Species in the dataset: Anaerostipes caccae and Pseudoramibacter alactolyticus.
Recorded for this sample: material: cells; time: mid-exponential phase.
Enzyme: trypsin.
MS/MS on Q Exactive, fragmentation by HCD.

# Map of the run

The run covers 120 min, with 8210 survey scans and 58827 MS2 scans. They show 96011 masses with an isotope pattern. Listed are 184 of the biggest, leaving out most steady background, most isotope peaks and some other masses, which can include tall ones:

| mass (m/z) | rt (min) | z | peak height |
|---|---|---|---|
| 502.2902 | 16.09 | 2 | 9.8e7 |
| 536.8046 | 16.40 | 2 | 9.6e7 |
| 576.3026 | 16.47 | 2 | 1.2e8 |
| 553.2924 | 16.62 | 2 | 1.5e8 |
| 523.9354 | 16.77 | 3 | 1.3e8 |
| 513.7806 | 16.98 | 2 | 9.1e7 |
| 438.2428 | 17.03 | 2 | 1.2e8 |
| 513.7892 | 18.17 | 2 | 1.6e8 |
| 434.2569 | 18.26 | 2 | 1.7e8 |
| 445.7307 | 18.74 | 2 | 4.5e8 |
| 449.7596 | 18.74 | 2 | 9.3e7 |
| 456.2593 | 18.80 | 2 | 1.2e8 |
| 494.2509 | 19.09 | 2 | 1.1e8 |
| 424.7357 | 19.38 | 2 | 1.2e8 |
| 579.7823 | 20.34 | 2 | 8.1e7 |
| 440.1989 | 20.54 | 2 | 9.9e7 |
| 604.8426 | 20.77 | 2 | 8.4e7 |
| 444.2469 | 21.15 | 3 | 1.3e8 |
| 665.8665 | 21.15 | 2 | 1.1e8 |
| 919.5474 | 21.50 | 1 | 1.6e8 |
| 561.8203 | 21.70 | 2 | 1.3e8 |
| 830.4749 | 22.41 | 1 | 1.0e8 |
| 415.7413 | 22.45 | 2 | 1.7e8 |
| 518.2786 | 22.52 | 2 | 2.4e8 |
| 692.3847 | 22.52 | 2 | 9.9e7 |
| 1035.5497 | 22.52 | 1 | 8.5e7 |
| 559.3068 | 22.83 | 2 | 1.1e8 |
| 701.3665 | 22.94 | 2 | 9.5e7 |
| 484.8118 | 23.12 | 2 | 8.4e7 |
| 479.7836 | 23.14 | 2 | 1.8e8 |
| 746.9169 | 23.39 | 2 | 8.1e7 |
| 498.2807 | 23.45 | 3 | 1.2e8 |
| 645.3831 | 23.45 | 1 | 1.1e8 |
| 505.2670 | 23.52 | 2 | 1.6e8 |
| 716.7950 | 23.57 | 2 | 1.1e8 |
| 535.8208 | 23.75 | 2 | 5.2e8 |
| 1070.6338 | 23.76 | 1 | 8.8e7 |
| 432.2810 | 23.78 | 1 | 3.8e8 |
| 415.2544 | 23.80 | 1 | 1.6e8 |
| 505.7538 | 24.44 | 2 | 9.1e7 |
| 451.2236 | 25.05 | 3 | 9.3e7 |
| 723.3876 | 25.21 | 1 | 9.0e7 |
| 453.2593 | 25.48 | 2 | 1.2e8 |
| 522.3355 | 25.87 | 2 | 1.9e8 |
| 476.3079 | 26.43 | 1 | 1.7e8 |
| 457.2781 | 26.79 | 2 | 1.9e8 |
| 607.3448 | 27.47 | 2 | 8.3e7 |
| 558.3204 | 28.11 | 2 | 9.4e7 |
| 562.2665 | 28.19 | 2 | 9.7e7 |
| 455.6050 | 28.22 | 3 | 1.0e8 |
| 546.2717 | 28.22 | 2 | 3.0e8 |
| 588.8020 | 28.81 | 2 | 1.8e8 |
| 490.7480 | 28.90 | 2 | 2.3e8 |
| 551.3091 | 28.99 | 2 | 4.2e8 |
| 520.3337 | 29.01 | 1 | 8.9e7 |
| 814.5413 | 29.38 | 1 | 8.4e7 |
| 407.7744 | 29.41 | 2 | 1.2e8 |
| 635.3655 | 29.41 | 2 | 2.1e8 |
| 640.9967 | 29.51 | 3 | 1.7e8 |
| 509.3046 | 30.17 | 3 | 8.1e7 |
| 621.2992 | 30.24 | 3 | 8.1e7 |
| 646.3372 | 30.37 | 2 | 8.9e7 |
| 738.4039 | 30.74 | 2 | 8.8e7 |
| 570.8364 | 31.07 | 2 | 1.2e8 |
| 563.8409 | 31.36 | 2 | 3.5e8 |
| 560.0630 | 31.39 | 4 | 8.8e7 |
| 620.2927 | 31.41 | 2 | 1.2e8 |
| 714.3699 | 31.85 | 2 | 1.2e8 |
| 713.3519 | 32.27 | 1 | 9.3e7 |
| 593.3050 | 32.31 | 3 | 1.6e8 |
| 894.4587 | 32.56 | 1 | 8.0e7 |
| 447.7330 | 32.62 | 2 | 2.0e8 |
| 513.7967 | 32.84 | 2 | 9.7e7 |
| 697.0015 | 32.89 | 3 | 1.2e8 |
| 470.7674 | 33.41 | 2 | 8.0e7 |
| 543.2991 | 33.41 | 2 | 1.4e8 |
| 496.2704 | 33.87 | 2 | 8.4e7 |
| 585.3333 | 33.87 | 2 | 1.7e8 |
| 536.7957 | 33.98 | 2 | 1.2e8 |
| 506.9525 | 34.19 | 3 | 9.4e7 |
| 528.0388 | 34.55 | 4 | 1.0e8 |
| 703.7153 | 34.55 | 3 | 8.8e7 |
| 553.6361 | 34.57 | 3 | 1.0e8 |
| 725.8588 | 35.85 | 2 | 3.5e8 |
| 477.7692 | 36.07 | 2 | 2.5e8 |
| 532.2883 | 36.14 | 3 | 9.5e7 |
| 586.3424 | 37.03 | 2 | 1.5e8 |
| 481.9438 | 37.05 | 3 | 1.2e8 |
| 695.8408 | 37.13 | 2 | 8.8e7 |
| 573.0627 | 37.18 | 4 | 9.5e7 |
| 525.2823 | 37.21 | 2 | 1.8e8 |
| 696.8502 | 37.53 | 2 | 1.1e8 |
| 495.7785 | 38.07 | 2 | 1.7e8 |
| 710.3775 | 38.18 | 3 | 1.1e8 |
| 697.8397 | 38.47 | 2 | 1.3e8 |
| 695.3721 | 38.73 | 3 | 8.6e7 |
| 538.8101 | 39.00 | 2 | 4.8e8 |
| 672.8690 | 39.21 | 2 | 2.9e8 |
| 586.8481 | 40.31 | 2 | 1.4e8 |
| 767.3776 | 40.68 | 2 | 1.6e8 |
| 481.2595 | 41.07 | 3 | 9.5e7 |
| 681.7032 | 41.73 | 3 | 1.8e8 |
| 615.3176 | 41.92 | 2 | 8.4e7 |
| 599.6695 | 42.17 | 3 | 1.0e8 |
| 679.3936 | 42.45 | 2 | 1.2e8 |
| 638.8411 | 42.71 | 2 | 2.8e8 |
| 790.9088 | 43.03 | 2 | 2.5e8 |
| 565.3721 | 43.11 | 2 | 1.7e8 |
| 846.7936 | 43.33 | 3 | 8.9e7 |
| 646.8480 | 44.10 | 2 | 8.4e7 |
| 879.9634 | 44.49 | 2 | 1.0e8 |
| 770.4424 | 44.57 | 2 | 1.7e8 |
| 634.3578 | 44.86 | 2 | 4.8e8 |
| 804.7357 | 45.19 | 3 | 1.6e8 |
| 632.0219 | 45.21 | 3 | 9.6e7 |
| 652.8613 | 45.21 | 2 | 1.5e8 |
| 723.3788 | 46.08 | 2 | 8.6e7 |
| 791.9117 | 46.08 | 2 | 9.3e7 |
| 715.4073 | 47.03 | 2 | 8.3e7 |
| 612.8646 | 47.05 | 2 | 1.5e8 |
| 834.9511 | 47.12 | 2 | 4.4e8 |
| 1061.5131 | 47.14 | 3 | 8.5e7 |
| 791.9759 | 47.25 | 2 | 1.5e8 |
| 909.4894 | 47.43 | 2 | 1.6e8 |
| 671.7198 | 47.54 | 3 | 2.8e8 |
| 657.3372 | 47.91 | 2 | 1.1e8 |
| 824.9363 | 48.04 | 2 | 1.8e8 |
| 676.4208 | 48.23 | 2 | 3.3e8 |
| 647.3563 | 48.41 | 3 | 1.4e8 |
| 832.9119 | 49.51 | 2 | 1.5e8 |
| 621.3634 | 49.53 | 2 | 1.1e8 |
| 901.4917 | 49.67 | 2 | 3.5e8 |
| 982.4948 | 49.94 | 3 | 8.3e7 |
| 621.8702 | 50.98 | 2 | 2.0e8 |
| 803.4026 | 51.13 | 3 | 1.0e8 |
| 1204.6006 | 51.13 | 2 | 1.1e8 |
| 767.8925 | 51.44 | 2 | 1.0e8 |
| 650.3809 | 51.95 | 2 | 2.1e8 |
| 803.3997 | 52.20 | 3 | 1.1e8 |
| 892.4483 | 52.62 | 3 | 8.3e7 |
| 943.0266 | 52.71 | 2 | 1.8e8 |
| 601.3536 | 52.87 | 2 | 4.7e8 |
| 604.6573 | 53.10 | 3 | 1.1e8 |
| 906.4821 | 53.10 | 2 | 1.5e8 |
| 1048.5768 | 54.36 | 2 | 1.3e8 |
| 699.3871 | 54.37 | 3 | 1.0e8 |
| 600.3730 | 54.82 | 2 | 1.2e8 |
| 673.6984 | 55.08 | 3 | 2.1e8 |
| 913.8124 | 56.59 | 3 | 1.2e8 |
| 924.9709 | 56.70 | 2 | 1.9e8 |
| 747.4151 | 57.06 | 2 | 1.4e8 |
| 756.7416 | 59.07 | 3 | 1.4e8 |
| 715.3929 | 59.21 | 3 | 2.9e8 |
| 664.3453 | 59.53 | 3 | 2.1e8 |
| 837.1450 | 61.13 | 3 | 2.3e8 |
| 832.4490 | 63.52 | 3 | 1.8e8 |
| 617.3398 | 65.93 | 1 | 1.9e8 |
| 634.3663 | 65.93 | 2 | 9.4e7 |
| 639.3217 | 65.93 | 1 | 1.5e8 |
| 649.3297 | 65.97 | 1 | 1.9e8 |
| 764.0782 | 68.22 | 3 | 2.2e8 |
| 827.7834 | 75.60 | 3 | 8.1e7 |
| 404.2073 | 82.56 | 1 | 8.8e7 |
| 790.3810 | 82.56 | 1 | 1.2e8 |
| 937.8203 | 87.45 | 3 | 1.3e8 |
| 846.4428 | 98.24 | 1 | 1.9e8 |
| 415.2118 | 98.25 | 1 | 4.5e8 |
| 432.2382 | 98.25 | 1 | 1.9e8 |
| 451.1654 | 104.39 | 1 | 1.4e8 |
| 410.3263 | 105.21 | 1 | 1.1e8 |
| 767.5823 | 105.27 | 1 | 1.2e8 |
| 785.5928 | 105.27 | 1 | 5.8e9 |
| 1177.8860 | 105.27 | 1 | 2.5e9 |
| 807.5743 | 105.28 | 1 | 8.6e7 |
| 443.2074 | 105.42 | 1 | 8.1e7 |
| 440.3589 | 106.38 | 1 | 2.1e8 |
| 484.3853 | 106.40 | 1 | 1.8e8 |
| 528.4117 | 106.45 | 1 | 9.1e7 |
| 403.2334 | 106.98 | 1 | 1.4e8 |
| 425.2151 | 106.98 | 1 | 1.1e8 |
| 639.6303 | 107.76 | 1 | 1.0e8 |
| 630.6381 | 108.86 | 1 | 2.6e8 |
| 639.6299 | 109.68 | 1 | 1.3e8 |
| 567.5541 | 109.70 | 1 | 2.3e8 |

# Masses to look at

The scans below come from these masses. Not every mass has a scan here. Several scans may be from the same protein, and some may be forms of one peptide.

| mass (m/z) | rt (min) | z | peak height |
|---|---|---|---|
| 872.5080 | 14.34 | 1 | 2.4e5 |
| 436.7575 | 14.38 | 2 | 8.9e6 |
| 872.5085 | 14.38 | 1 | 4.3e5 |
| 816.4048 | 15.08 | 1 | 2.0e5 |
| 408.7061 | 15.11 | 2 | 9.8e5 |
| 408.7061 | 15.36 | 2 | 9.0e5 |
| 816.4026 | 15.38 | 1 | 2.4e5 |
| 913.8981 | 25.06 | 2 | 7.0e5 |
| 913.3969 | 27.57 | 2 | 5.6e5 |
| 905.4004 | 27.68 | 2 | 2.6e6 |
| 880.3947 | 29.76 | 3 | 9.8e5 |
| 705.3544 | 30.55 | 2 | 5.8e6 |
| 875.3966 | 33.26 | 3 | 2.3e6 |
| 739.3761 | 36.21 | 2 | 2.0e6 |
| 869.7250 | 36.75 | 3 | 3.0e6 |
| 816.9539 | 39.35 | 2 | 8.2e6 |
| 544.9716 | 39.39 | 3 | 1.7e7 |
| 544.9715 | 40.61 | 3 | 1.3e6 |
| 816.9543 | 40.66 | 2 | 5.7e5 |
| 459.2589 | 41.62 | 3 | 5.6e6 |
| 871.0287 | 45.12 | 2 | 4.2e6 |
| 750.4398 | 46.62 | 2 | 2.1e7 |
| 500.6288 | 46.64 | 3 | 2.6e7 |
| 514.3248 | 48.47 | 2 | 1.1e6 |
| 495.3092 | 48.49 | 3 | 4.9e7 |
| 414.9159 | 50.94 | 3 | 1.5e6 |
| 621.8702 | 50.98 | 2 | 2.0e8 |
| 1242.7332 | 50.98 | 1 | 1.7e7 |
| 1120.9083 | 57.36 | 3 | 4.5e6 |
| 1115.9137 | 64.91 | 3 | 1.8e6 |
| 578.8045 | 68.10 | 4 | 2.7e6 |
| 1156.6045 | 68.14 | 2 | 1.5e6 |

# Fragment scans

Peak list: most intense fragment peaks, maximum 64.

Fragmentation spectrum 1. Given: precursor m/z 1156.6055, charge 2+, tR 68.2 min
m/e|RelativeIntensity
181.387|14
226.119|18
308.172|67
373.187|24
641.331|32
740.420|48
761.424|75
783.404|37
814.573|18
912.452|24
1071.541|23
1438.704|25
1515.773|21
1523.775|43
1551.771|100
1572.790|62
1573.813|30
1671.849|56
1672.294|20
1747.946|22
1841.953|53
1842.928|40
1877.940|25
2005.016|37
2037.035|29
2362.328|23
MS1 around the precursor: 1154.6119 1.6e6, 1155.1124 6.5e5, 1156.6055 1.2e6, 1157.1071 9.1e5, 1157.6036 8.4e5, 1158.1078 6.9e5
Peak annotations:
ion	m/z
y6	761.42
y12	1515.77
y13 +G	1572.79
y14 +V	1671.85
y16 +GL	1841.95
y17 +Y	2005.02
y18++ +H	1071.54
b3 +VAH	308.17
b6 +YGL	641.33
b7 +V	740.42
b9 +GD	912.45
b13	1438.70
b14 +I	1551.77
b18	2037.04
a14	1523.78
int. PQ	226.12
int. PQF	373.19
Matches:
* VAHYGLVGDLYEVIPQFIEK with a sodium ion in place of a proton (+21.982 Da); the site is not settled	very likely

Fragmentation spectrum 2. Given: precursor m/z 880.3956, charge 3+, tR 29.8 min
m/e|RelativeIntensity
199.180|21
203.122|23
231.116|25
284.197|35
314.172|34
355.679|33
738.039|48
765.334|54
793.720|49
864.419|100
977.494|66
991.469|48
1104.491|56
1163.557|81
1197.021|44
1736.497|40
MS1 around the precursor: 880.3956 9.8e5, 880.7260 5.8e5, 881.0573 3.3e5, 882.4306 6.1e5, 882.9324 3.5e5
Peak annotations:
ion	m/z
y6	765.33
y7 +V	864.42
y8 +I	977.49
y10 +GE	1163.56
y18++	1104.49
y20++ +NA	1197.02
Matches:
* VM(ox)NAPERM(ox)EEEQGEIVEC(cam)SIEK	very likely

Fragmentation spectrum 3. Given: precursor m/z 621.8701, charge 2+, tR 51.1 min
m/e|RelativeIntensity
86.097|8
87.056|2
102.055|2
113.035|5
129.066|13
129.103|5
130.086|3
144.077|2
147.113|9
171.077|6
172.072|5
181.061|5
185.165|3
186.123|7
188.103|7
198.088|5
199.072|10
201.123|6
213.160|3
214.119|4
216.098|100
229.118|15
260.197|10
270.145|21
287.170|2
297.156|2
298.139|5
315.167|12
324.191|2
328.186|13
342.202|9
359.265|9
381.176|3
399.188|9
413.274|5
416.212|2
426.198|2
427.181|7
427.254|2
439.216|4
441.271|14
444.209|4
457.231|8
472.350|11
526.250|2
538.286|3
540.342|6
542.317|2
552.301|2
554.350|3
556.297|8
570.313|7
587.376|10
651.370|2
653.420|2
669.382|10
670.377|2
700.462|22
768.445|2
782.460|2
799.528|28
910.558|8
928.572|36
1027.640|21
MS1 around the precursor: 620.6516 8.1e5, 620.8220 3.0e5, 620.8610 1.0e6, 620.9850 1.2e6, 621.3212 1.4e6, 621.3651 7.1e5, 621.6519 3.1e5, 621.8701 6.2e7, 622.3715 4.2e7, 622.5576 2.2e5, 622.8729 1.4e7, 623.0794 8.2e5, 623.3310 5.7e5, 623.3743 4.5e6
Peak annotations:
ion	m/z
y1 +K	147.11
y2 +L	260.20
y3 +V	359.27
y4 +I	472.35
y5 +D	587.38
y6 +L	700.46
y7 +V	799.53
y8 +E	928.57
y9 +V	1027.64
b2 +TN	216.10
b3 +V	315.17
b4 +E	444.21
y1-H2O	129.10
y1-NH3	130.09
y8-H2O	910.56
b2-H2O	198.09
b2-NH3	199.07
b3-H2O	297.16
b3-NH3	298.14
b4-H2O	426.20
b4-NH3	427.18
b5-NH3	526.25
a2	188.10
a3	287.17
a4	416.21
int. VL-CO	185.17
int. NV-CO	186.12
int. VE-CO	201.12
int. VL	213.16
int. NV	214.12
int. VE	229.12
int. EVL-H2O	324.19
int. VEV	328.19
int. EVL	342.20
int. VEVL	441.27
int. EVLD	457.23
imm. L/I	86.10
imm. N	87.06
imm. E	102.06
Matches:
* TNVEVLDIVLK	near certain

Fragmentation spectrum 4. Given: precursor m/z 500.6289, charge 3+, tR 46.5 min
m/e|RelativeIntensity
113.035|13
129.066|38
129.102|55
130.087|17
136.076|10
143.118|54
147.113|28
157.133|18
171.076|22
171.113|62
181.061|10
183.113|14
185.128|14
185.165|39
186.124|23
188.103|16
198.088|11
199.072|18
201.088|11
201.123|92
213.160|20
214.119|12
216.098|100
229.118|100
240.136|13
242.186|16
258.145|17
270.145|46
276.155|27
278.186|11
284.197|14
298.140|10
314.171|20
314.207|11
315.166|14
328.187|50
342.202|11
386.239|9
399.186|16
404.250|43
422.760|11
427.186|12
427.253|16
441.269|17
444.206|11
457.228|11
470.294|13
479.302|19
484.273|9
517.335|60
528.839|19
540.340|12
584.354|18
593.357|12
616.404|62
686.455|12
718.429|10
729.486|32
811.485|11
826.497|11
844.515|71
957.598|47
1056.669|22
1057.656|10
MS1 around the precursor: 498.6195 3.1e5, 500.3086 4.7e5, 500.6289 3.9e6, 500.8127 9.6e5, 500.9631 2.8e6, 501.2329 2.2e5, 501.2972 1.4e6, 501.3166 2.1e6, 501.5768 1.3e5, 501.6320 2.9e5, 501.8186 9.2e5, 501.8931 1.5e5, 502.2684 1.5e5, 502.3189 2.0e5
Compared with scan 3, this peptide measures about 257.14 Da heavier. Shared peaks include scan 3's b2, b3, b4 and y1. Moved by the same mass: scan 3's y2 to 517.34 (y4 here), y3 to 616.40 (y5 here), y4 to 729.49 (y6 here), y5 to 844.52 (y7 here), y6 to 957.60 (y8 here).
Peak annotations:
ion	m/z
y1 +K	147.11
y2 +E	276.16
y3 +K	404.25
y4 +L	517.34
y5 +V	616.40
y6 +I	729.49
y7 +D	844.52
y7++	422.76
y8 +L	957.60
y8++	479.30
y9 +V	1056.67
y9++	528.84
y10++ +E	593.36
b2 +TN	216.10
b3 +V	315.17
b4 +E	444.21
y1-H2O	129.10
y1-NH3	130.09
y2-H2O	258.15
y3-H2O	386.24
y7-H2O	826.50
y8-H2O++	470.29
y10-H2O++	584.35
b2-H2O	198.09
b2-NH3	199.07
b3-NH3	298.14
b4-NH3	427.19
a2	188.10
int. VL-CO	185.17
int. NV-CO	186.12
int. VE-CO	201.12
int. VL	213.16
int. NV	214.12
int. VE	229.12
int. LK	242.19
int. VEV	328.19
int. EVL	342.20
int. VEVL	441.27
int. EVLD	457.23
Matches:
* TNVEVLDIVLKEK	near certain

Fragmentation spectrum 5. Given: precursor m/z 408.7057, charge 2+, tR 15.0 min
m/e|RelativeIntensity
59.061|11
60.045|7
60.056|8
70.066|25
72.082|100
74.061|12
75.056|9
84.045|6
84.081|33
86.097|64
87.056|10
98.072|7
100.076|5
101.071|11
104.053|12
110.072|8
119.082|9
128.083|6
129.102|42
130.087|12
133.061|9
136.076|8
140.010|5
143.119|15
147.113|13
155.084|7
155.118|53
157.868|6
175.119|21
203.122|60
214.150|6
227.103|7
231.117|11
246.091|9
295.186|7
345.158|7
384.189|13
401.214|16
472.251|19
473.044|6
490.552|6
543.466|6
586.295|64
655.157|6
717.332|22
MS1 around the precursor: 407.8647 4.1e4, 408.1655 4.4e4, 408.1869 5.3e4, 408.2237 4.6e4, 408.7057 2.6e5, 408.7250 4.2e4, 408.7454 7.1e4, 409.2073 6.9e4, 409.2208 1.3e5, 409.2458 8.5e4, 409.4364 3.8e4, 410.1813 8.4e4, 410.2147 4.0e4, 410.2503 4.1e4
Peak annotations:
ion	m/z
y1 +R	175.12
y3 +PE	401.21
y4 +A	472.25
y5 +N	586.30
y6 +M	717.33
b2 +VM	231.12
b3 +N	345.16
y3-NH3	384.19
a2	203.12
int. PE	227.10
int. MN	246.09
imm. P	70.07
imm. V	72.08
imm. E-H2O	84.05
imm. N	87.06
imm. M	104.05
Matches:
* VMNAPER	near certain

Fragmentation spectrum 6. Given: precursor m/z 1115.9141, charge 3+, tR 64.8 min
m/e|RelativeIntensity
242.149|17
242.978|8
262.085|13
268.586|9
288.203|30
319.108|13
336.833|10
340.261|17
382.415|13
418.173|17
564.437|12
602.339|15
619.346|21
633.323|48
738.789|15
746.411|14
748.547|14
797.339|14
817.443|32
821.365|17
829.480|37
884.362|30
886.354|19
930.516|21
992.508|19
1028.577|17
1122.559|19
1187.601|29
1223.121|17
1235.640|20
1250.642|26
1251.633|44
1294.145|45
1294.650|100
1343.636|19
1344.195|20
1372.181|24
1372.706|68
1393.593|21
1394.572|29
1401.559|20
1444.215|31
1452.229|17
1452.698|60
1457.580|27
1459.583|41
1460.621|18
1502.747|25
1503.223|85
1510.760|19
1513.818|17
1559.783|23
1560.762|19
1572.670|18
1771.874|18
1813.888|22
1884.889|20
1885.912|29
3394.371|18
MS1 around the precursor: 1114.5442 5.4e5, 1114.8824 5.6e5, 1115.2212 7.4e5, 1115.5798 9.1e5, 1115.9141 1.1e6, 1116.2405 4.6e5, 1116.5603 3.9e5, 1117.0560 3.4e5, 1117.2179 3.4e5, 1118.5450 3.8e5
Peak annotations:
ion	m/z
y5	633.32
y6 +I	746.41
y7 +A	817.44
y8 +I	930.52
y13	1510.76
y16 +GMD	1813.89
y17 +A	1884.89
y18++ +V	992.51
y23++	1250.64
y24++ +S	1294.15
y26++ +GV	1372.18
y27++ +C(cam)	1452.23
y28++ +T	1502.75
b3 +LII	340.26
b15-NH3	1513.82
int. GAI	242.15
int. TC(cam)G	319.11
y24++ isotope	1294.65
Matches:
* LIITC(cam)GVSGAIQFVAGMDHSDQIIAINKDEK picked at isotope +2	very likely
* LIITC(cam)GVSGAIQ(deam)FVAGMDHSDQIIAINKDEK picked at isotope +1	long shot

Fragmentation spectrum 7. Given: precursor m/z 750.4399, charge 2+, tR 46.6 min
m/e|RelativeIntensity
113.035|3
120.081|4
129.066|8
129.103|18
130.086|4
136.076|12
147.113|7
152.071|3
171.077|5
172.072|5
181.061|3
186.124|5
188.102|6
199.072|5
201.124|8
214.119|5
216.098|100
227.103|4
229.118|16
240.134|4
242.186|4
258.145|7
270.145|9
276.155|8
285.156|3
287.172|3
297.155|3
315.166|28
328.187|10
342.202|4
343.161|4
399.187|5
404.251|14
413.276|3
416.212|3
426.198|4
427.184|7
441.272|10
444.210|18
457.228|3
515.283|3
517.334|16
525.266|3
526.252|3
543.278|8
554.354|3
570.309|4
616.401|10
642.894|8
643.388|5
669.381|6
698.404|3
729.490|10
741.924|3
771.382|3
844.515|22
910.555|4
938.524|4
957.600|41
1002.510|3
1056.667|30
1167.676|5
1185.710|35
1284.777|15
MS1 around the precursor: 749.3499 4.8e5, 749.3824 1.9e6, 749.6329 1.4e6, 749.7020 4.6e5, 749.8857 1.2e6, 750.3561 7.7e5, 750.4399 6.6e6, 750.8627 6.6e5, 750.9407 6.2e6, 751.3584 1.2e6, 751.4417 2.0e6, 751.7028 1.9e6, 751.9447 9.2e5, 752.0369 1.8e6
Same neutral mass as scan 4, at another charge and at about the same time. Shared peaks include that scan's y2, y3, y4, y5, y6, y7, y8 and y9.
Peak annotations:
ion	m/z
y1 +K	147.11
y2 +E	276.16
y3 +K	404.25
y4 +L	517.33
y5 +V	616.40
y6 +I	729.49
y7 +D	844.52
y8 +L	957.60
y9 +V	1056.67
y10 +E	1185.71
y11 +V	1284.78
y11++	642.89
b2 +TN	216.10
b3 +V	315.17
b4 +E	444.21
b5 +V	543.28
b7 +LD	771.38
y1-H2O	129.10
y1-NH3	130.09
y2-H2O	258.15
b2-NH3	199.07
b3-H2O	297.16
b4-H2O	426.20
b4-NH3	427.18
b5-H2O	525.27
b5-NH3	526.25
a2	188.10
a3	287.17
a4	416.21
a5	515.28
precursor-NH3++	741.92
int. NV-CO	186.12
int. VE-CO	201.12
int. NV	214.12
int. VE	229.12
int. LK	242.19
int. VEV	328.19
int. EVL	342.20
int. NVE	343.16
int. VEVL	441.27
int. EVLD	457.23
Matches:
* TNVEVLDIVLKEK	near certain

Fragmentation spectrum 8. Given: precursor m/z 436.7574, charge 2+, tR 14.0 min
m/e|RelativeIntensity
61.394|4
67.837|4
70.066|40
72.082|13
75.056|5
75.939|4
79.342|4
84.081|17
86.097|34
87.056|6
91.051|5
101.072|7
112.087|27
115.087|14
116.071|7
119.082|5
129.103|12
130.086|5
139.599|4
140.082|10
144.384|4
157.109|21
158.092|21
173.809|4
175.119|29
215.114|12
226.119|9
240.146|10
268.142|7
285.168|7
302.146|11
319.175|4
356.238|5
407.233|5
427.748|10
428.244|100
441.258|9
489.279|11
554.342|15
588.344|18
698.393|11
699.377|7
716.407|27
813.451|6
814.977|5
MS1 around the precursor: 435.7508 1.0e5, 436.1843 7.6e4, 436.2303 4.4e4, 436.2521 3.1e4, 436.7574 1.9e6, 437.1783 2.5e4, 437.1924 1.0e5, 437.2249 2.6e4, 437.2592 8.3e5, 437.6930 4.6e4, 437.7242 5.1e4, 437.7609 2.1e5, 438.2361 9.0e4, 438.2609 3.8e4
Peak annotations:
ion	m/z
y1 +R	175.12
y3 +SG	319.18
y5 +GL	489.28
y6 +V	588.34
y7 +Q	716.41
b2 +RQ	285.17
b4 +VG	441.26
b5 +L	554.34
b7 +SG	698.39
y1-H2O	157.11
y1-NH3	158.09
y2-NH3	215.11
y3-NH3	302.15
y7-NH3	699.38
b2-NH3	268.14
a3	356.24
precursor-H2O++	427.75
precursor-NH3++	428.24
imm. V	72.08
imm. L/I	86.10
imm. Q	101.07
imm. R-NH3	112.09
Matches:
* RQVGLSGR	near certain

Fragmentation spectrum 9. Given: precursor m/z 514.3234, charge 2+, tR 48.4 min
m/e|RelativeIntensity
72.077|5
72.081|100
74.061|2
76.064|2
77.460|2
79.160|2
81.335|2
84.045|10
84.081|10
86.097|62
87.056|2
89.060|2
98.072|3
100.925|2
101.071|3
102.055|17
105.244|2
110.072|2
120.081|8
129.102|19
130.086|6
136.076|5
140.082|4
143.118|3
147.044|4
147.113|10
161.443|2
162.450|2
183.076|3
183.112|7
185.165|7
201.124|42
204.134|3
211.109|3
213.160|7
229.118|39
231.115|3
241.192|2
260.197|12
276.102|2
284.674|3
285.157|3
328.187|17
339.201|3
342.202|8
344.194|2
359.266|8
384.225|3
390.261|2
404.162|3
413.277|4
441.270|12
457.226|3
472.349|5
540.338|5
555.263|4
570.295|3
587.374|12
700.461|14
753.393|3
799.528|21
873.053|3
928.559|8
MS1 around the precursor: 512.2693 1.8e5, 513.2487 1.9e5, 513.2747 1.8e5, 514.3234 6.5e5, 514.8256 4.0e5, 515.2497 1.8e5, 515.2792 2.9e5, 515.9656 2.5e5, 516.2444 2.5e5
Compared with scan 3, this peptide measures about 215.09 Da lighter. Recurring here: scan 3's y1, y2, y3, y4, y5, y6 and y7. Moved by the same mass: that scan's b4 to 229.12 (b2 here).
Peak annotations:
ion	m/z
y1 +K	147.11
y2 +L	260.20
y3 +V	359.27
y4 +I	472.35
y5 +D	587.37
y6 +L	700.46
y7 +V	799.53
b2 +VE	229.12
b3 +V	328.19
b4 +L	441.27
y1-H2O	129.10
y1-NH3	130.09
b2-H2O	211.11
a2	201.12
a4	413.28
int. VL-CO	185.17
int. VL	213.16
int. EVL	342.20
int. EVLD	457.23
imm. V	72.08
imm. E-H2O	84.05
imm. K-NH3	84.08
imm. L/I	86.10
imm. E	102.06
Matches:
* VEVLDIVLK	near certain

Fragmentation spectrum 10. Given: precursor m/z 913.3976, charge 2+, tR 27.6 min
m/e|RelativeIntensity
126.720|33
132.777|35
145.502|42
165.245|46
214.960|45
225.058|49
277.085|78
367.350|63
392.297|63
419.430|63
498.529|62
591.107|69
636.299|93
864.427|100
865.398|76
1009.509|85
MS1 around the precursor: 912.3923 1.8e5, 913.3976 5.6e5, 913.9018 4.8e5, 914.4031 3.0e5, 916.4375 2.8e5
Peak annotations:
ion	m/z
y5	636.30
y7 +VE	864.43
b2 +M(ox)E	277.09
Matches:
* M(ox)EEEQGEIVEC(cam)SIEK	toss-up

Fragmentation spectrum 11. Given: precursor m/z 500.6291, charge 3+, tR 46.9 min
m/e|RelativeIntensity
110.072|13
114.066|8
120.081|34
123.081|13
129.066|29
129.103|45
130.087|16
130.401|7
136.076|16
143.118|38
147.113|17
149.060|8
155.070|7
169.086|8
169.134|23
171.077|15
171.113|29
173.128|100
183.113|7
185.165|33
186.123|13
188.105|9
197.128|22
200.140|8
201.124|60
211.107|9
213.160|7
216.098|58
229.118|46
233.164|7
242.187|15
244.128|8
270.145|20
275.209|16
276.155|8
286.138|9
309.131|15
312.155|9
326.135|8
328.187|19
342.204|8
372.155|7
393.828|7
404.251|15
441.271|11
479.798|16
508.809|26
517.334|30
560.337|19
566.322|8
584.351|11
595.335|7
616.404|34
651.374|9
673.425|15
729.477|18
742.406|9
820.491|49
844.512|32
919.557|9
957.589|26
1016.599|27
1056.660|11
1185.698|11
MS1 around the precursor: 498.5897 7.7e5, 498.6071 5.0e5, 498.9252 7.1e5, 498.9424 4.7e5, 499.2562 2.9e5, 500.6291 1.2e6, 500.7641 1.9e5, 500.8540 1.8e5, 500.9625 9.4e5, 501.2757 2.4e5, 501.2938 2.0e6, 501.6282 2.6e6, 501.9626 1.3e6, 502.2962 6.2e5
The same neutral mass as scan 7, at another charge and at about the same time. The peaks in common include that scan's y3, y4, y5, y6, y7, y8, y9 and y10.
Peak annotations:
ion	m/z
y1 +K	147.11
y2 +E	276.16
y3 +K	404.25
y4 +L	517.33
y5 +V	616.40
y6 +I	729.48
y7 +D	844.51
y8 +L	957.59
y9 +V	1056.66
y10 +E	1185.70
b2 +TN	216.10
y1-H2O	129.10
y1-NH3	130.09
y10-H2O++	584.35
a2	188.11
int. VEV	328.19
int. EVL	342.20
int. VEVL	441.27
Matches:
* TNVEVLDIVLKEK	near certain

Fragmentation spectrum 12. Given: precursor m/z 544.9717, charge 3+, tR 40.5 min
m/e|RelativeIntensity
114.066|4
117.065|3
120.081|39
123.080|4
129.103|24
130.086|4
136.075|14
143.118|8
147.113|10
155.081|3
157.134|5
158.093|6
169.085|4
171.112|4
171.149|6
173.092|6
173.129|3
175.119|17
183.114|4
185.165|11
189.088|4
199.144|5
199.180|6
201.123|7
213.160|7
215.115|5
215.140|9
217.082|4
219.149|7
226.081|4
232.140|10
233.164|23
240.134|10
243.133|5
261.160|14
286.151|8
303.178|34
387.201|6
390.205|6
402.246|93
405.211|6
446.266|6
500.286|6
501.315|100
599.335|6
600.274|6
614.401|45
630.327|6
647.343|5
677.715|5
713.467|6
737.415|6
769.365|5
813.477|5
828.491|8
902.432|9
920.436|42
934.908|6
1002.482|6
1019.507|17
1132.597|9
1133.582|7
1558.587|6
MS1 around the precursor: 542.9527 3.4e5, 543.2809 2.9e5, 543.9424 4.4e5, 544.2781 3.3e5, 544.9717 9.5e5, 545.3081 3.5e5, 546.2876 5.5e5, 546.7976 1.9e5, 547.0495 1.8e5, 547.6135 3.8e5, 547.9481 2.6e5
Peak annotations:
ion	m/z
y1 +R	175.12
y2 +G	232.14
y3 +A	303.18
y4 +V	402.25
y5 +V	501.32
y6 +L	614.40
y7 +V	713.47
y8 +D	828.49
b3 +EKF	405.21
b5 +IE	647.34
b8 +SAD	920.44
b9 +V	1019.51
b10 +L	1132.60
y1-NH3	158.09
y2-NH3	215.12
y3-NH3	286.15
b2-H2O	240.13
b3-H2O	387.20
b4-H2O	500.29
b8-H2O	902.43
b9-NH3	1002.48
int. VA-CO	143.12
int. VA	171.11
int. VV-CO	171.15
int. VL-CO	185.17
int. ES-CO	189.09
int. VV	199.14
int. VL	213.16
int. IE-CO	215.14
int. ES	217.08
int. FI-CO	233.16
int. IE	243.13
int. FI	261.16
int. FIE	390.21
imm. F	120.08
Matches:
* EKFIESADVLVVAGR	near certain

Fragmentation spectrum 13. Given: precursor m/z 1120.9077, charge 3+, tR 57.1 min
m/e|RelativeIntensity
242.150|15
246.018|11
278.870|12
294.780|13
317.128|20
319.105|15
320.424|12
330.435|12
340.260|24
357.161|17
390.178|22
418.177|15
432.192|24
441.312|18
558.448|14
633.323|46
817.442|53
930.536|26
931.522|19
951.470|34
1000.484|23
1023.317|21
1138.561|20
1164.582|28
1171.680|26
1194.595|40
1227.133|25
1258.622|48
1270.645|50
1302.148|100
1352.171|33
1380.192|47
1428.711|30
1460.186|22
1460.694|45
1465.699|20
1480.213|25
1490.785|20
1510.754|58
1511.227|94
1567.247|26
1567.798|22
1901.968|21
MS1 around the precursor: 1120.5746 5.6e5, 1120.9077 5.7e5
Peak annotations:
ion	m/z
y5	633.32
y7 +AI	817.44
y8 +I	930.54
y10 +QI	1171.68
y18++	1000.48
y21++ +IQF	1194.60
y23++ +GA	1258.62
y24++ +S	1302.15
y26++ +GV	1380.19
y27++ +C(cam)	1460.19
y28++ +T	1510.75
y29++ +I	1567.25
b3 +LII	340.26
b4 +T	441.31
int. IQ	242.15
int. C(cam)GV	317.13
int. TC(cam)GV	418.18
int. ITC(cam)G	432.19
y27++ isotope	1460.69
Matches:
* LIITC(cam)GVSGAIQFVAGM(ox)DHSDQIIAINKDEK picked at isotope +1	likely
* LIITC(cam)GVSGAIQFVAGMDH(ox)SDQIIAINKDEK picked at isotope +1	long shot

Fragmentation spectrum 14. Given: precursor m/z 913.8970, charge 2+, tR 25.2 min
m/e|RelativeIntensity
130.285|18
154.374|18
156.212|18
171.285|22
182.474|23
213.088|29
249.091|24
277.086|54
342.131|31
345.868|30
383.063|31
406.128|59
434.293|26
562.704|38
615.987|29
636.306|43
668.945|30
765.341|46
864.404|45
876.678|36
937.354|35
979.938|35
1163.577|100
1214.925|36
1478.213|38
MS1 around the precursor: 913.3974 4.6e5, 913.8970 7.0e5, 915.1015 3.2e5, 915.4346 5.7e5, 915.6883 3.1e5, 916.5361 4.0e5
Peak annotations:
ion	m/z
y5	636.31
y6 +E	765.34
y7 +V	864.40
y10 +GEI	1163.58
b2 +M(ox)E	277.09
b3 +E	406.13
b2-CH4SO	213.09
b3-CH4SO	342.13
a2	249.09
Matches:
* M(ox)EEEQGEIVEC(cam)SIEK picked at isotope +1	very likely

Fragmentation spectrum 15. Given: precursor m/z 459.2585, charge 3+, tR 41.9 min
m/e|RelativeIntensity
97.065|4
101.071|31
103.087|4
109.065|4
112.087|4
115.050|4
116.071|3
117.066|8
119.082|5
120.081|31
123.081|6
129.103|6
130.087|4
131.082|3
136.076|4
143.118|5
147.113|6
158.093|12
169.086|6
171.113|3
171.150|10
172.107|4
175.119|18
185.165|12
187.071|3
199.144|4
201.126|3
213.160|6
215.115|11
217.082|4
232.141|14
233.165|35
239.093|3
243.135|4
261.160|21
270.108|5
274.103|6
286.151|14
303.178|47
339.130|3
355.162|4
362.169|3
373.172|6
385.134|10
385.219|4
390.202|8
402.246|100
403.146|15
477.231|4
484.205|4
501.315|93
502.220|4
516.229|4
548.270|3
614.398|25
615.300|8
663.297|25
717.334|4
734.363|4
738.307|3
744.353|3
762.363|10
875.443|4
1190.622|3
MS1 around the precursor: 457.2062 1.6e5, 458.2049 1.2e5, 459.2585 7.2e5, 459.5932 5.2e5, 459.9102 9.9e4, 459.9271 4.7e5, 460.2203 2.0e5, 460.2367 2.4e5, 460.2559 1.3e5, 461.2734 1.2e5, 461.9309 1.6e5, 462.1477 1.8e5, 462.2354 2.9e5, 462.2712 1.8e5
Relative to scan 12, the neutral mass is about 257.14 Da lighter. Shared peaks include scan 12's y1, y2, y3, y4, y5 and y6. Moved by the same mass: scan 12's b5 to 390.20 (b3 here), b8 to 663.30 (b6 here), b9 to 762.36 (b7 here), b10 to 875.44 (b8 here).
Peak annotations:
ion	m/z
y1 +R	175.12
y2 +G	232.14
y3 +A	303.18
y4 +V	402.25
y5 +V	501.32
y6 +L	614.40
b2 +FI	261.16
b3 +E	390.20
b4 +S	477.23
b5 +A	548.27
b6 +D	663.30
b7 +V	762.36
b8 +L	875.44
y1-NH3	158.09
y2-NH3	215.12
y3-NH3	286.15
y4-NH3	385.22
b7-H2O	744.35
a2	233.17
int. VA-CO	143.12
int. VA	171.11
int. VV-CO	171.15
int. VL-CO	185.17
int. AD	187.07
int. VV	199.14
int. VL	213.16
int. ES	217.08
int. IE	243.14
int. SAD	274.10
int. SADV	373.17
int. ESAD	403.15
imm. R-NH3	112.09
imm. F	120.08
Matches:
* FIESADVLVVAGR	near certain

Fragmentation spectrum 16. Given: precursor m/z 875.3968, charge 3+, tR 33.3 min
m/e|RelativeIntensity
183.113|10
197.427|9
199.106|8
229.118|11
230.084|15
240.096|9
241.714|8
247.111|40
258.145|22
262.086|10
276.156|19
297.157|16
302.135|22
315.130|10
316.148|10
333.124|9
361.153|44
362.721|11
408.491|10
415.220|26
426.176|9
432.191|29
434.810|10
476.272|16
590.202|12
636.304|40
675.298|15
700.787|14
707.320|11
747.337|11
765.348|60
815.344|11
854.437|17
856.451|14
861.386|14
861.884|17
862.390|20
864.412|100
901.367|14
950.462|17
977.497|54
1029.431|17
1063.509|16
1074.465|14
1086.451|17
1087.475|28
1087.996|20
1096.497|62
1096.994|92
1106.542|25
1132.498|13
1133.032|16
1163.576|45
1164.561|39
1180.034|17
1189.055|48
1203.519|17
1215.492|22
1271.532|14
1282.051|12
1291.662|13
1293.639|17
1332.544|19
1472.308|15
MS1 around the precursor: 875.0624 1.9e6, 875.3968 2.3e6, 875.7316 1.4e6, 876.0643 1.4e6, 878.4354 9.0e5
Peak annotations:
ion	m/z
y2 +EK	276.16
y4 +SI	476.27
y5 +C(cam)	636.30
y6 +E	765.35
y7 +V	864.41
y8 +I	977.50
y9 +E	1106.54
y10 +G	1163.58
y18++	1096.50
b2 +VM(ox)	247.11
b3 +N	361.15
b4 +A	432.19
b9	1074.47
b10 +E	1203.52
b11 +E	1332.54
y2-H2O	258.15
y6-H2O	747.34
y18-NH3++	1088.00
y20-H2O++	1180.03
b2-CH4SO	183.11
b3-CH4SO	297.16
int. VE	229.12
int. M(ox)N	262.09
int. EQG	315.13
int. M(ox)NA	333.12
y18++ isotope	1096.99
Matches:
* VM(ox)NAPERMEEEQGEIVEC(cam)SIEK picked at isotope +1	near certain

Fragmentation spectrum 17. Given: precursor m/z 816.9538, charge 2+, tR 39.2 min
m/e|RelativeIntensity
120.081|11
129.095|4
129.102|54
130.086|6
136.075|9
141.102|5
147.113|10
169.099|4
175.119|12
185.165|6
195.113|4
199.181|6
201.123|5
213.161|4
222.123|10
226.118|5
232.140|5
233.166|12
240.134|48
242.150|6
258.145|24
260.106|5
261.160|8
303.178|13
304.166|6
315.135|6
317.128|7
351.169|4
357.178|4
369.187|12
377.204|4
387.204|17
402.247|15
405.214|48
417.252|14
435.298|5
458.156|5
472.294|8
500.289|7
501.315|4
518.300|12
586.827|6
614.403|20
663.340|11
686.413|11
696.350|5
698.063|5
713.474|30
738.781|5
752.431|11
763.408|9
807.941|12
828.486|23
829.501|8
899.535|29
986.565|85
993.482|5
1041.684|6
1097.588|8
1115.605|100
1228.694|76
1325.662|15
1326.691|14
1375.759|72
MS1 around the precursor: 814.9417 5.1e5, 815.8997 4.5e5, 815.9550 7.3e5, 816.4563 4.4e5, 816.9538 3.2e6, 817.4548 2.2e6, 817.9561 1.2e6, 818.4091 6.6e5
Same neutral mass as scan 12, at another charge. The peaks in common include that scan's y1, y2, y3, y4, y5, y6, y7 and y8.
Peak annotations:
ion	m/z
y1 +R	175.12
y2 +G	232.14
y3 +A	303.18
y4 +V	402.25
y5 +V	501.32
y6 +L	614.40
y7 +V	713.47
y8 +D	828.49
y9 +A	899.54
y10 +S	986.57
y11 +E	1115.61
y12 +I	1228.69
y13 +F	1375.76
y14++ +K	752.43
b2 +EK	258.15
b3 +F	405.21
b4 +I	518.30
y11-H2O	1097.59
b2-H2O	240.13
b3-H2O	387.20
b4-H2O	500.29
precursor-H2O++	807.94
int. VL-CO	185.17
int. VL	213.16
int. FI-CO	233.17
int. FI	261.16
imm. F	120.08
Matches:
* EKFIESADVLVVAGR	near certain

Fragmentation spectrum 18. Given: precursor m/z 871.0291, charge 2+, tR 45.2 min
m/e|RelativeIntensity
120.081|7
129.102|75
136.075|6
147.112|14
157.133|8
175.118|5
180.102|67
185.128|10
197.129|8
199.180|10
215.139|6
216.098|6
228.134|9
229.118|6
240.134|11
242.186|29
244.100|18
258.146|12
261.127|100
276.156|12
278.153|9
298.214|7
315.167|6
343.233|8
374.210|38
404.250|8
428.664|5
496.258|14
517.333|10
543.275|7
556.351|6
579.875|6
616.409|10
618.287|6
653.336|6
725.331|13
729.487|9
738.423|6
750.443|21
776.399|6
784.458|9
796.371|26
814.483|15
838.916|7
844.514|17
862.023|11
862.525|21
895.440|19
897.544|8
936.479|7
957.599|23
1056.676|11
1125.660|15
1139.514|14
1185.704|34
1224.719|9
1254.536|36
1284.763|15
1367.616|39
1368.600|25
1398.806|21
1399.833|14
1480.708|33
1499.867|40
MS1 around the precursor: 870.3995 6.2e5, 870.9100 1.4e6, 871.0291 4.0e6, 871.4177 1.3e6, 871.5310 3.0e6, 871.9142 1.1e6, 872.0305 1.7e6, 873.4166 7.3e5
Against scan 11, the neutral mass is about 241.18 Da heavier. Recurring here: scan 11's y3, y4, y5, y6, y7, y8, y9 and y10.
Peak annotations:
ion	m/z
y1 +K	147.11
y2 +E	276.16
y3 +K	404.25
y4 +L	517.33
y5 +V	616.41
y6 +I	729.49
y7 +D	844.51
y8 +L	957.60
y9 +V	1056.68
y10 +E	1185.70
y11 +V	1284.76
y12 +N	1398.81
y13 +T	1499.87
y13++	750.44
y14++ +K	814.48
b2 +LK	242.19
b3 +T	343.23
b5 +NV	556.35
b7 +EV	784.46
b8 +L	897.54
b10 +DI	1125.66
b11 +V	1224.72
y1-H2O	129.10
y2-H2O	258.15
precursor-H2O++	862.02
precursor-NH3++	862.53
int. TNV	315.17
Matches:
* LKTNVEVLDIVLKEK	near certain
Another precursor seems to contribute: IM(ox)IIDDEVANDAFMK (2+), giving b2 261.13, y2 278.15, b3 374.21, y4 496.26, y6 725.33, y7 796.37, y8 895.44, y11 1254.54, y12 1367.62, y13 1480.71

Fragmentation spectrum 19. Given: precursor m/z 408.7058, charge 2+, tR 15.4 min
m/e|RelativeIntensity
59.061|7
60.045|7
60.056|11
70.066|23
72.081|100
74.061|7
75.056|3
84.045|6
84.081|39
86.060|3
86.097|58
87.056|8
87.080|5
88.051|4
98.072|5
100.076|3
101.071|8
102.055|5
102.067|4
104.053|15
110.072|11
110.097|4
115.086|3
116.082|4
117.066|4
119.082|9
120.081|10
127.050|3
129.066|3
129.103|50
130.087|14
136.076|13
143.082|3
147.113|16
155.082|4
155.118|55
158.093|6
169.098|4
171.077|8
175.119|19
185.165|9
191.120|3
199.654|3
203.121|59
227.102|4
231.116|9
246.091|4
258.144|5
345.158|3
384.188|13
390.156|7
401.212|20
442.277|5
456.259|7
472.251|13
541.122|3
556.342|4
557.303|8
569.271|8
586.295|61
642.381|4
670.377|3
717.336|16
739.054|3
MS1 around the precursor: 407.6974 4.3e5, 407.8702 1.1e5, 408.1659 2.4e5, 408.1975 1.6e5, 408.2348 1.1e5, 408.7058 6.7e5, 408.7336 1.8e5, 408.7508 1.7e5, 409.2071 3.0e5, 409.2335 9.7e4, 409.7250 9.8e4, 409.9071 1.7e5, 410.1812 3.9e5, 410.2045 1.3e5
The same precursor as scan 5 and at about the same time. Shared peaks include that scan's b2, b3, y1, y3, y4, y5 and y6.
Peak annotations:
ion	m/z
y1 +R	175.12
y3 +PE	401.21
y4 +A	472.25
y5 +N	586.30
y6 +M	717.34
b2 +VM	231.12
b3 +N	345.16
y1-NH3	158.09
y3-NH3	384.19
y5-NH3	569.27
a2	203.12
int. AP	169.10
int. PE	227.10
int. MN	246.09
imm. P	70.07
imm. V	72.08
imm. E-H2O	84.05
imm. N	87.06
imm. E	102.06
imm. M	104.05
Matches:
* VMNAPER	near certain

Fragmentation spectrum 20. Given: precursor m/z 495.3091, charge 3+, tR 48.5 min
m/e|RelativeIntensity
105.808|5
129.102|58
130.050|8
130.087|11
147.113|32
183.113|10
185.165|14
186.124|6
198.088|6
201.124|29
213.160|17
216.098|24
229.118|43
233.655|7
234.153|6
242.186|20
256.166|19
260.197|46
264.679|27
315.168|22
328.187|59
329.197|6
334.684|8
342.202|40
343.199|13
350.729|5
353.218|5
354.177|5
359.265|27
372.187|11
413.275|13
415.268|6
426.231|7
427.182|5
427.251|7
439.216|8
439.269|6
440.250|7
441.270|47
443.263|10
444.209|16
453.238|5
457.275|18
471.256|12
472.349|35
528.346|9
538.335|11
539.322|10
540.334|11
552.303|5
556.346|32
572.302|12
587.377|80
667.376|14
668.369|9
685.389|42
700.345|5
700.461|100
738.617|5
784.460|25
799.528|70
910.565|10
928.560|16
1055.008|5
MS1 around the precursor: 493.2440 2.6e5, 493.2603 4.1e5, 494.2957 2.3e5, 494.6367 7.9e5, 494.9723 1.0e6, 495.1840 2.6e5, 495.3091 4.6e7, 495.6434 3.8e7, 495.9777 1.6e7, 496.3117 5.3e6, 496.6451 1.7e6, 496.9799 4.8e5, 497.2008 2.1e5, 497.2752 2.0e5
Relative to scan 3, the neutral mass is about 241.18 Da heavier. Shared peaks include scan 3's y1, y2, y3, y4, y5, y6 and y7. Shifted by that mass: scan 3's b2 to 457.28 (b4 here), b3 to 556.35 (b5 here), b4 to 685.39 (b6 here).
Peak annotations:
ion	m/z
y1 +K	147.11
y2 +L	260.20
y3 +V	359.27
y4 +I	472.35
y5 +D	587.38
y6 +L	700.46
y7 +V	799.53
b2 +LK	242.19
b4 +TN	457.28
b5 +V	556.35
b6 +E	685.39
b6++	343.20
b7 +V	784.46
y1-H2O	129.10
y1-NH3	130.09
y8-H2O	910.57
b4-H2O	439.27
b4-NH3	440.25
b5-H2O	538.34
b5-NH3	539.32
b6-H2O	667.38
b6-NH3++	334.68
int. VL-CO	185.17
int. TN-H2O	198.09
int. VE-CO	201.12
int. VL	213.16
int. TN	216.10
int. VE	229.12
int. TNV	315.17
int. VEV	328.19
int. EVL	342.20
int. VEVL	441.27
int. KTNV	443.26
int. TNVE	444.21
Matches:
* LKTNVEVLDIVLK	near certain

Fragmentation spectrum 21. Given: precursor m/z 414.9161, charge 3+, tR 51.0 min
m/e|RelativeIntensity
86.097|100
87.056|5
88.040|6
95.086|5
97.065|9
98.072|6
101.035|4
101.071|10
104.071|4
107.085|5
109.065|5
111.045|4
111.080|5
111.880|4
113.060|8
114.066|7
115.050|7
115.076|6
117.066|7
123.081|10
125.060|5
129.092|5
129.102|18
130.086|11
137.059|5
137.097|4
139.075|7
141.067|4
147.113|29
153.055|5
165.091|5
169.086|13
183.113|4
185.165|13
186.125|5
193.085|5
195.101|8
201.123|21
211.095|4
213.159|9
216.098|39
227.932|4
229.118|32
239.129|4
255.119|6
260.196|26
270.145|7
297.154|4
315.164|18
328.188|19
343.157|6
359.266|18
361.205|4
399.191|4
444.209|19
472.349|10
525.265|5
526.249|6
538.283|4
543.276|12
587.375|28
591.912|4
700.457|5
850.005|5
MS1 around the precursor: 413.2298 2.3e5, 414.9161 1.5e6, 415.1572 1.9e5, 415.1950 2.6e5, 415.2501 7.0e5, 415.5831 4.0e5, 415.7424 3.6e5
The same neutral mass as scan 3, in a different charge state and at about the same time. The peaks in common include that scan's b3, b4, y1, y2, y3, y4, y5 and y6.
Peak annotations:
ion	m/z
y1 +K	147.11
y2 +L	260.20
y3 +V	359.27
y4 +I	472.35
y5 +D	587.38
y6 +L	700.46
b2 +TN	216.10
b3 +V	315.16
b4 +E	444.21
b5 +V	543.28
y1-H2O	129.10
y1-NH3	130.09
b3-H2O	297.15
b5-H2O	525.27
b5-NH3	526.25
int. VL-CO	185.17
int. VE-CO	201.12
int. VL	213.16
int. VE	229.12
int. VEV	328.19
imm. L/I	86.10
imm. N	87.06
imm. D	88.04
Matches:
* TNVEVLDIVLK	near certain

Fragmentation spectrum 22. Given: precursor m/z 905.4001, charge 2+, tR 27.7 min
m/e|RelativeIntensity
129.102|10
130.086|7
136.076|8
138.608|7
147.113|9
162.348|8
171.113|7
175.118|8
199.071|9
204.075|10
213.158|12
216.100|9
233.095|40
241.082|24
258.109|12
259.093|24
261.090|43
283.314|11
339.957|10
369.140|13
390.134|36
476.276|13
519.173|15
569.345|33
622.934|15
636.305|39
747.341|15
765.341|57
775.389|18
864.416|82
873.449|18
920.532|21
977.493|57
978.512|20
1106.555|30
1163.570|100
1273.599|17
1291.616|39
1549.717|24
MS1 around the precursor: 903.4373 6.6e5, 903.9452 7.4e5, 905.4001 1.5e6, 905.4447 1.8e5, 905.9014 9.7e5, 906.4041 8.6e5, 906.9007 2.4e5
Relative to scan 2, this peptide measures about 829.38 Da lighter. The peaks in common include that scan's y6, y7, y8 and y10.
Peak annotations:
ion	m/z
y1 +K	147.11
y4 +SIE	476.28
y5 +C(cam)	636.31
y6 +E	765.34
y7 +V	864.42
y8 +I	977.49
y9 +E	1106.56
y10 +G	1163.57
y11 +Q	1291.62
y13 +EE	1549.72
b2 +ME	261.09
b3 +E	390.13
b4 +E	519.17
y1-H2O	129.10
y1-NH3	130.09
y6-H2O	747.34
y11-H2O	1273.60
a2	233.10
int. IV	213.16
int. EE-H2O	241.08
int. EQ	258.11
int. EE	259.09
Matches:
* MEEEQGEIVEC(cam)SIEK	near certain

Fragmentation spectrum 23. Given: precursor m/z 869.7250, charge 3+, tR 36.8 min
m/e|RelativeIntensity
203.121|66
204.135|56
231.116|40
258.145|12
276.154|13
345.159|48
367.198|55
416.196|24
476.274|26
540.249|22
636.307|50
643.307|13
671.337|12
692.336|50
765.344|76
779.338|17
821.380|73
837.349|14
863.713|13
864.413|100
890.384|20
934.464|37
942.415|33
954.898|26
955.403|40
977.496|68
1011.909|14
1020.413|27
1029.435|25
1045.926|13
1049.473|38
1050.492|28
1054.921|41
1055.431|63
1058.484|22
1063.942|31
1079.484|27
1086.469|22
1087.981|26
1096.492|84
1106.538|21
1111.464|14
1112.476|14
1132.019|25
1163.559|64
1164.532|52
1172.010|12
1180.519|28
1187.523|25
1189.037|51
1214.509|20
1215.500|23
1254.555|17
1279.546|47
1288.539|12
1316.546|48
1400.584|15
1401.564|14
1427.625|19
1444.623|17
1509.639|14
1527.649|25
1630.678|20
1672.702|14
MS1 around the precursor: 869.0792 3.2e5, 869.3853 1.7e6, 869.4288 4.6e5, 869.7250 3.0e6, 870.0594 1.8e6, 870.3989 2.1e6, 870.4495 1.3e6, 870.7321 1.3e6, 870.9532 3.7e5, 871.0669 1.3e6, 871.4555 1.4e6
Against scan 2, this peptide measures about 32.01 Da lighter. The peaks in common include that scan's y6, y7, y8 and y10.
Peak annotations:
ion	m/z
y2 +EK	276.15
y4 +SI	476.27
y5 +C(cam)	636.31
y6 +E	765.34
y7 +V	864.41
y8 +I	977.50
y9 +E	1106.54
y10 +G	1163.56
y18++	1096.49
y19++ +A	1132.02
y20++ +N	1189.04
y21++ +M	1254.56
b2 +VM	231.12
b3 +N	345.16
b4 +A	416.20
b9	1058.48
b10 +E	1187.52
b11 +E	1316.55
b12 +Q	1444.62
b14 +GE	1630.68
y2-H2O	258.15
y18-NH3++	1087.98
y20-NH3++	1180.52
a2	203.12
Matches:
* VMNAPERMEEEQGEIVEC(cam)SIEK	very likely

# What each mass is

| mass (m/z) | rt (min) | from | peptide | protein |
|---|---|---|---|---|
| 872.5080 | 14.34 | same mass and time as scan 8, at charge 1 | RQVGLSGR | etfA |
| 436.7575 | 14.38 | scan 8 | RQVGLSGR | etfA |
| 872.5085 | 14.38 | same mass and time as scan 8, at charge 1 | RQVGLSGR | etfA |
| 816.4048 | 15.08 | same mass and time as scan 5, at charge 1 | VMNAPER | etfA |
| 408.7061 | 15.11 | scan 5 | VMNAPER | etfA |
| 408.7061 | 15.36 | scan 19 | VMNAPER | etfA |
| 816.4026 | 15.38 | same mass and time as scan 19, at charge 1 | VMNAPER | etfA |
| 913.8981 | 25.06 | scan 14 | M(ox)EEEQGEIVEC(cam)SIEK picked at isotope +1 | etfA |
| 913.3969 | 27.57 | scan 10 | M(ox)EEEQGEIVEC(cam)SIEK (uncertain) | etfA, if the peptide is right |
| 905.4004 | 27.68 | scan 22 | MEEEQGEIVEC(cam)SIEK | etfA |
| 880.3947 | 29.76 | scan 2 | VM(ox)NAPERM(ox)EEEQGEIVEC(cam)SIEK | etfA |
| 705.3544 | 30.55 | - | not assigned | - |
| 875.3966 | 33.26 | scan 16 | VM(ox)NAPERMEEEQGEIVEC(cam)SIEK picked at isotope +1 | etfA |
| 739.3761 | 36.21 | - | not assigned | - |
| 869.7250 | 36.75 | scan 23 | VMNAPERMEEEQGEIVEC(cam)SIEK | etfA |
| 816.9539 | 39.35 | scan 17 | EKFIESADVLVVAGR | etfA |
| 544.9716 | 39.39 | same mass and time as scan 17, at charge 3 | EKFIESADVLVVAGR | etfA |
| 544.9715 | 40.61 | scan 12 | EKFIESADVLVVAGR | etfA |
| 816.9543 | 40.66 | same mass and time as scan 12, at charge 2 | EKFIESADVLVVAGR | etfA |
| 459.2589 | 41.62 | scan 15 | FIESADVLVVAGR | etfA |
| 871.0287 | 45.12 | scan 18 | LKTNVEVLDIVLKEK | etfA |
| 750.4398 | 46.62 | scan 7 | TNVEVLDIVLKEK | etfA |
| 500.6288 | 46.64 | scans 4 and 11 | TNVEVLDIVLKEK | etfA |
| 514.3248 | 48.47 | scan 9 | VEVLDIVLK | etfA |
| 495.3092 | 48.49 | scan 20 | LKTNVEVLDIVLK | etfA |
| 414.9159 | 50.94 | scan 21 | TNVEVLDIVLK | etfA |
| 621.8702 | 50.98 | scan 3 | TNVEVLDIVLK | etfA |
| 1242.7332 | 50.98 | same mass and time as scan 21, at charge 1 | TNVEVLDIVLK | etfA |
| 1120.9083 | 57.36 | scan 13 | LIITC(cam)GVSGAIQFVAGM(ox)DHSDQIIAINKDEK picked at isotope +1 (site uncertain) | etfA |
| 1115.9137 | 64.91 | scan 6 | LIITC(cam)GVSGAIQFVAGMDHSDQIIAINKDEK picked at isotope +2 | etfA |
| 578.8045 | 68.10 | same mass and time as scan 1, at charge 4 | VAHYGLVGDLYEVIPQFIEK, carrying a sodium ion in place of a proton (+21.982 Da) at an undetermined site | etfA |
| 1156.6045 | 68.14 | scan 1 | VAHYGLVGDLYEVIPQFIEK and a sodium ion in place of a proton (+21.982 Da), position not fixed by the fragments | etfA |

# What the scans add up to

- Scans 1, 2, 3, 4, 5, 6, 7, 8, 9, 11, 12, 13, 14, 15, 16, 17, 18, 19, 20, 21, 22 and 23: 13 peptides of Electron transfer flavoprotein FAD-binding domain protein (etfA, B0MCR0, Anaerostipes caccae). These scans cover residues 231-252, 255-284, 322-329, 335-365 and 371-390 of its 397 residues. Scan 10 may belong here too.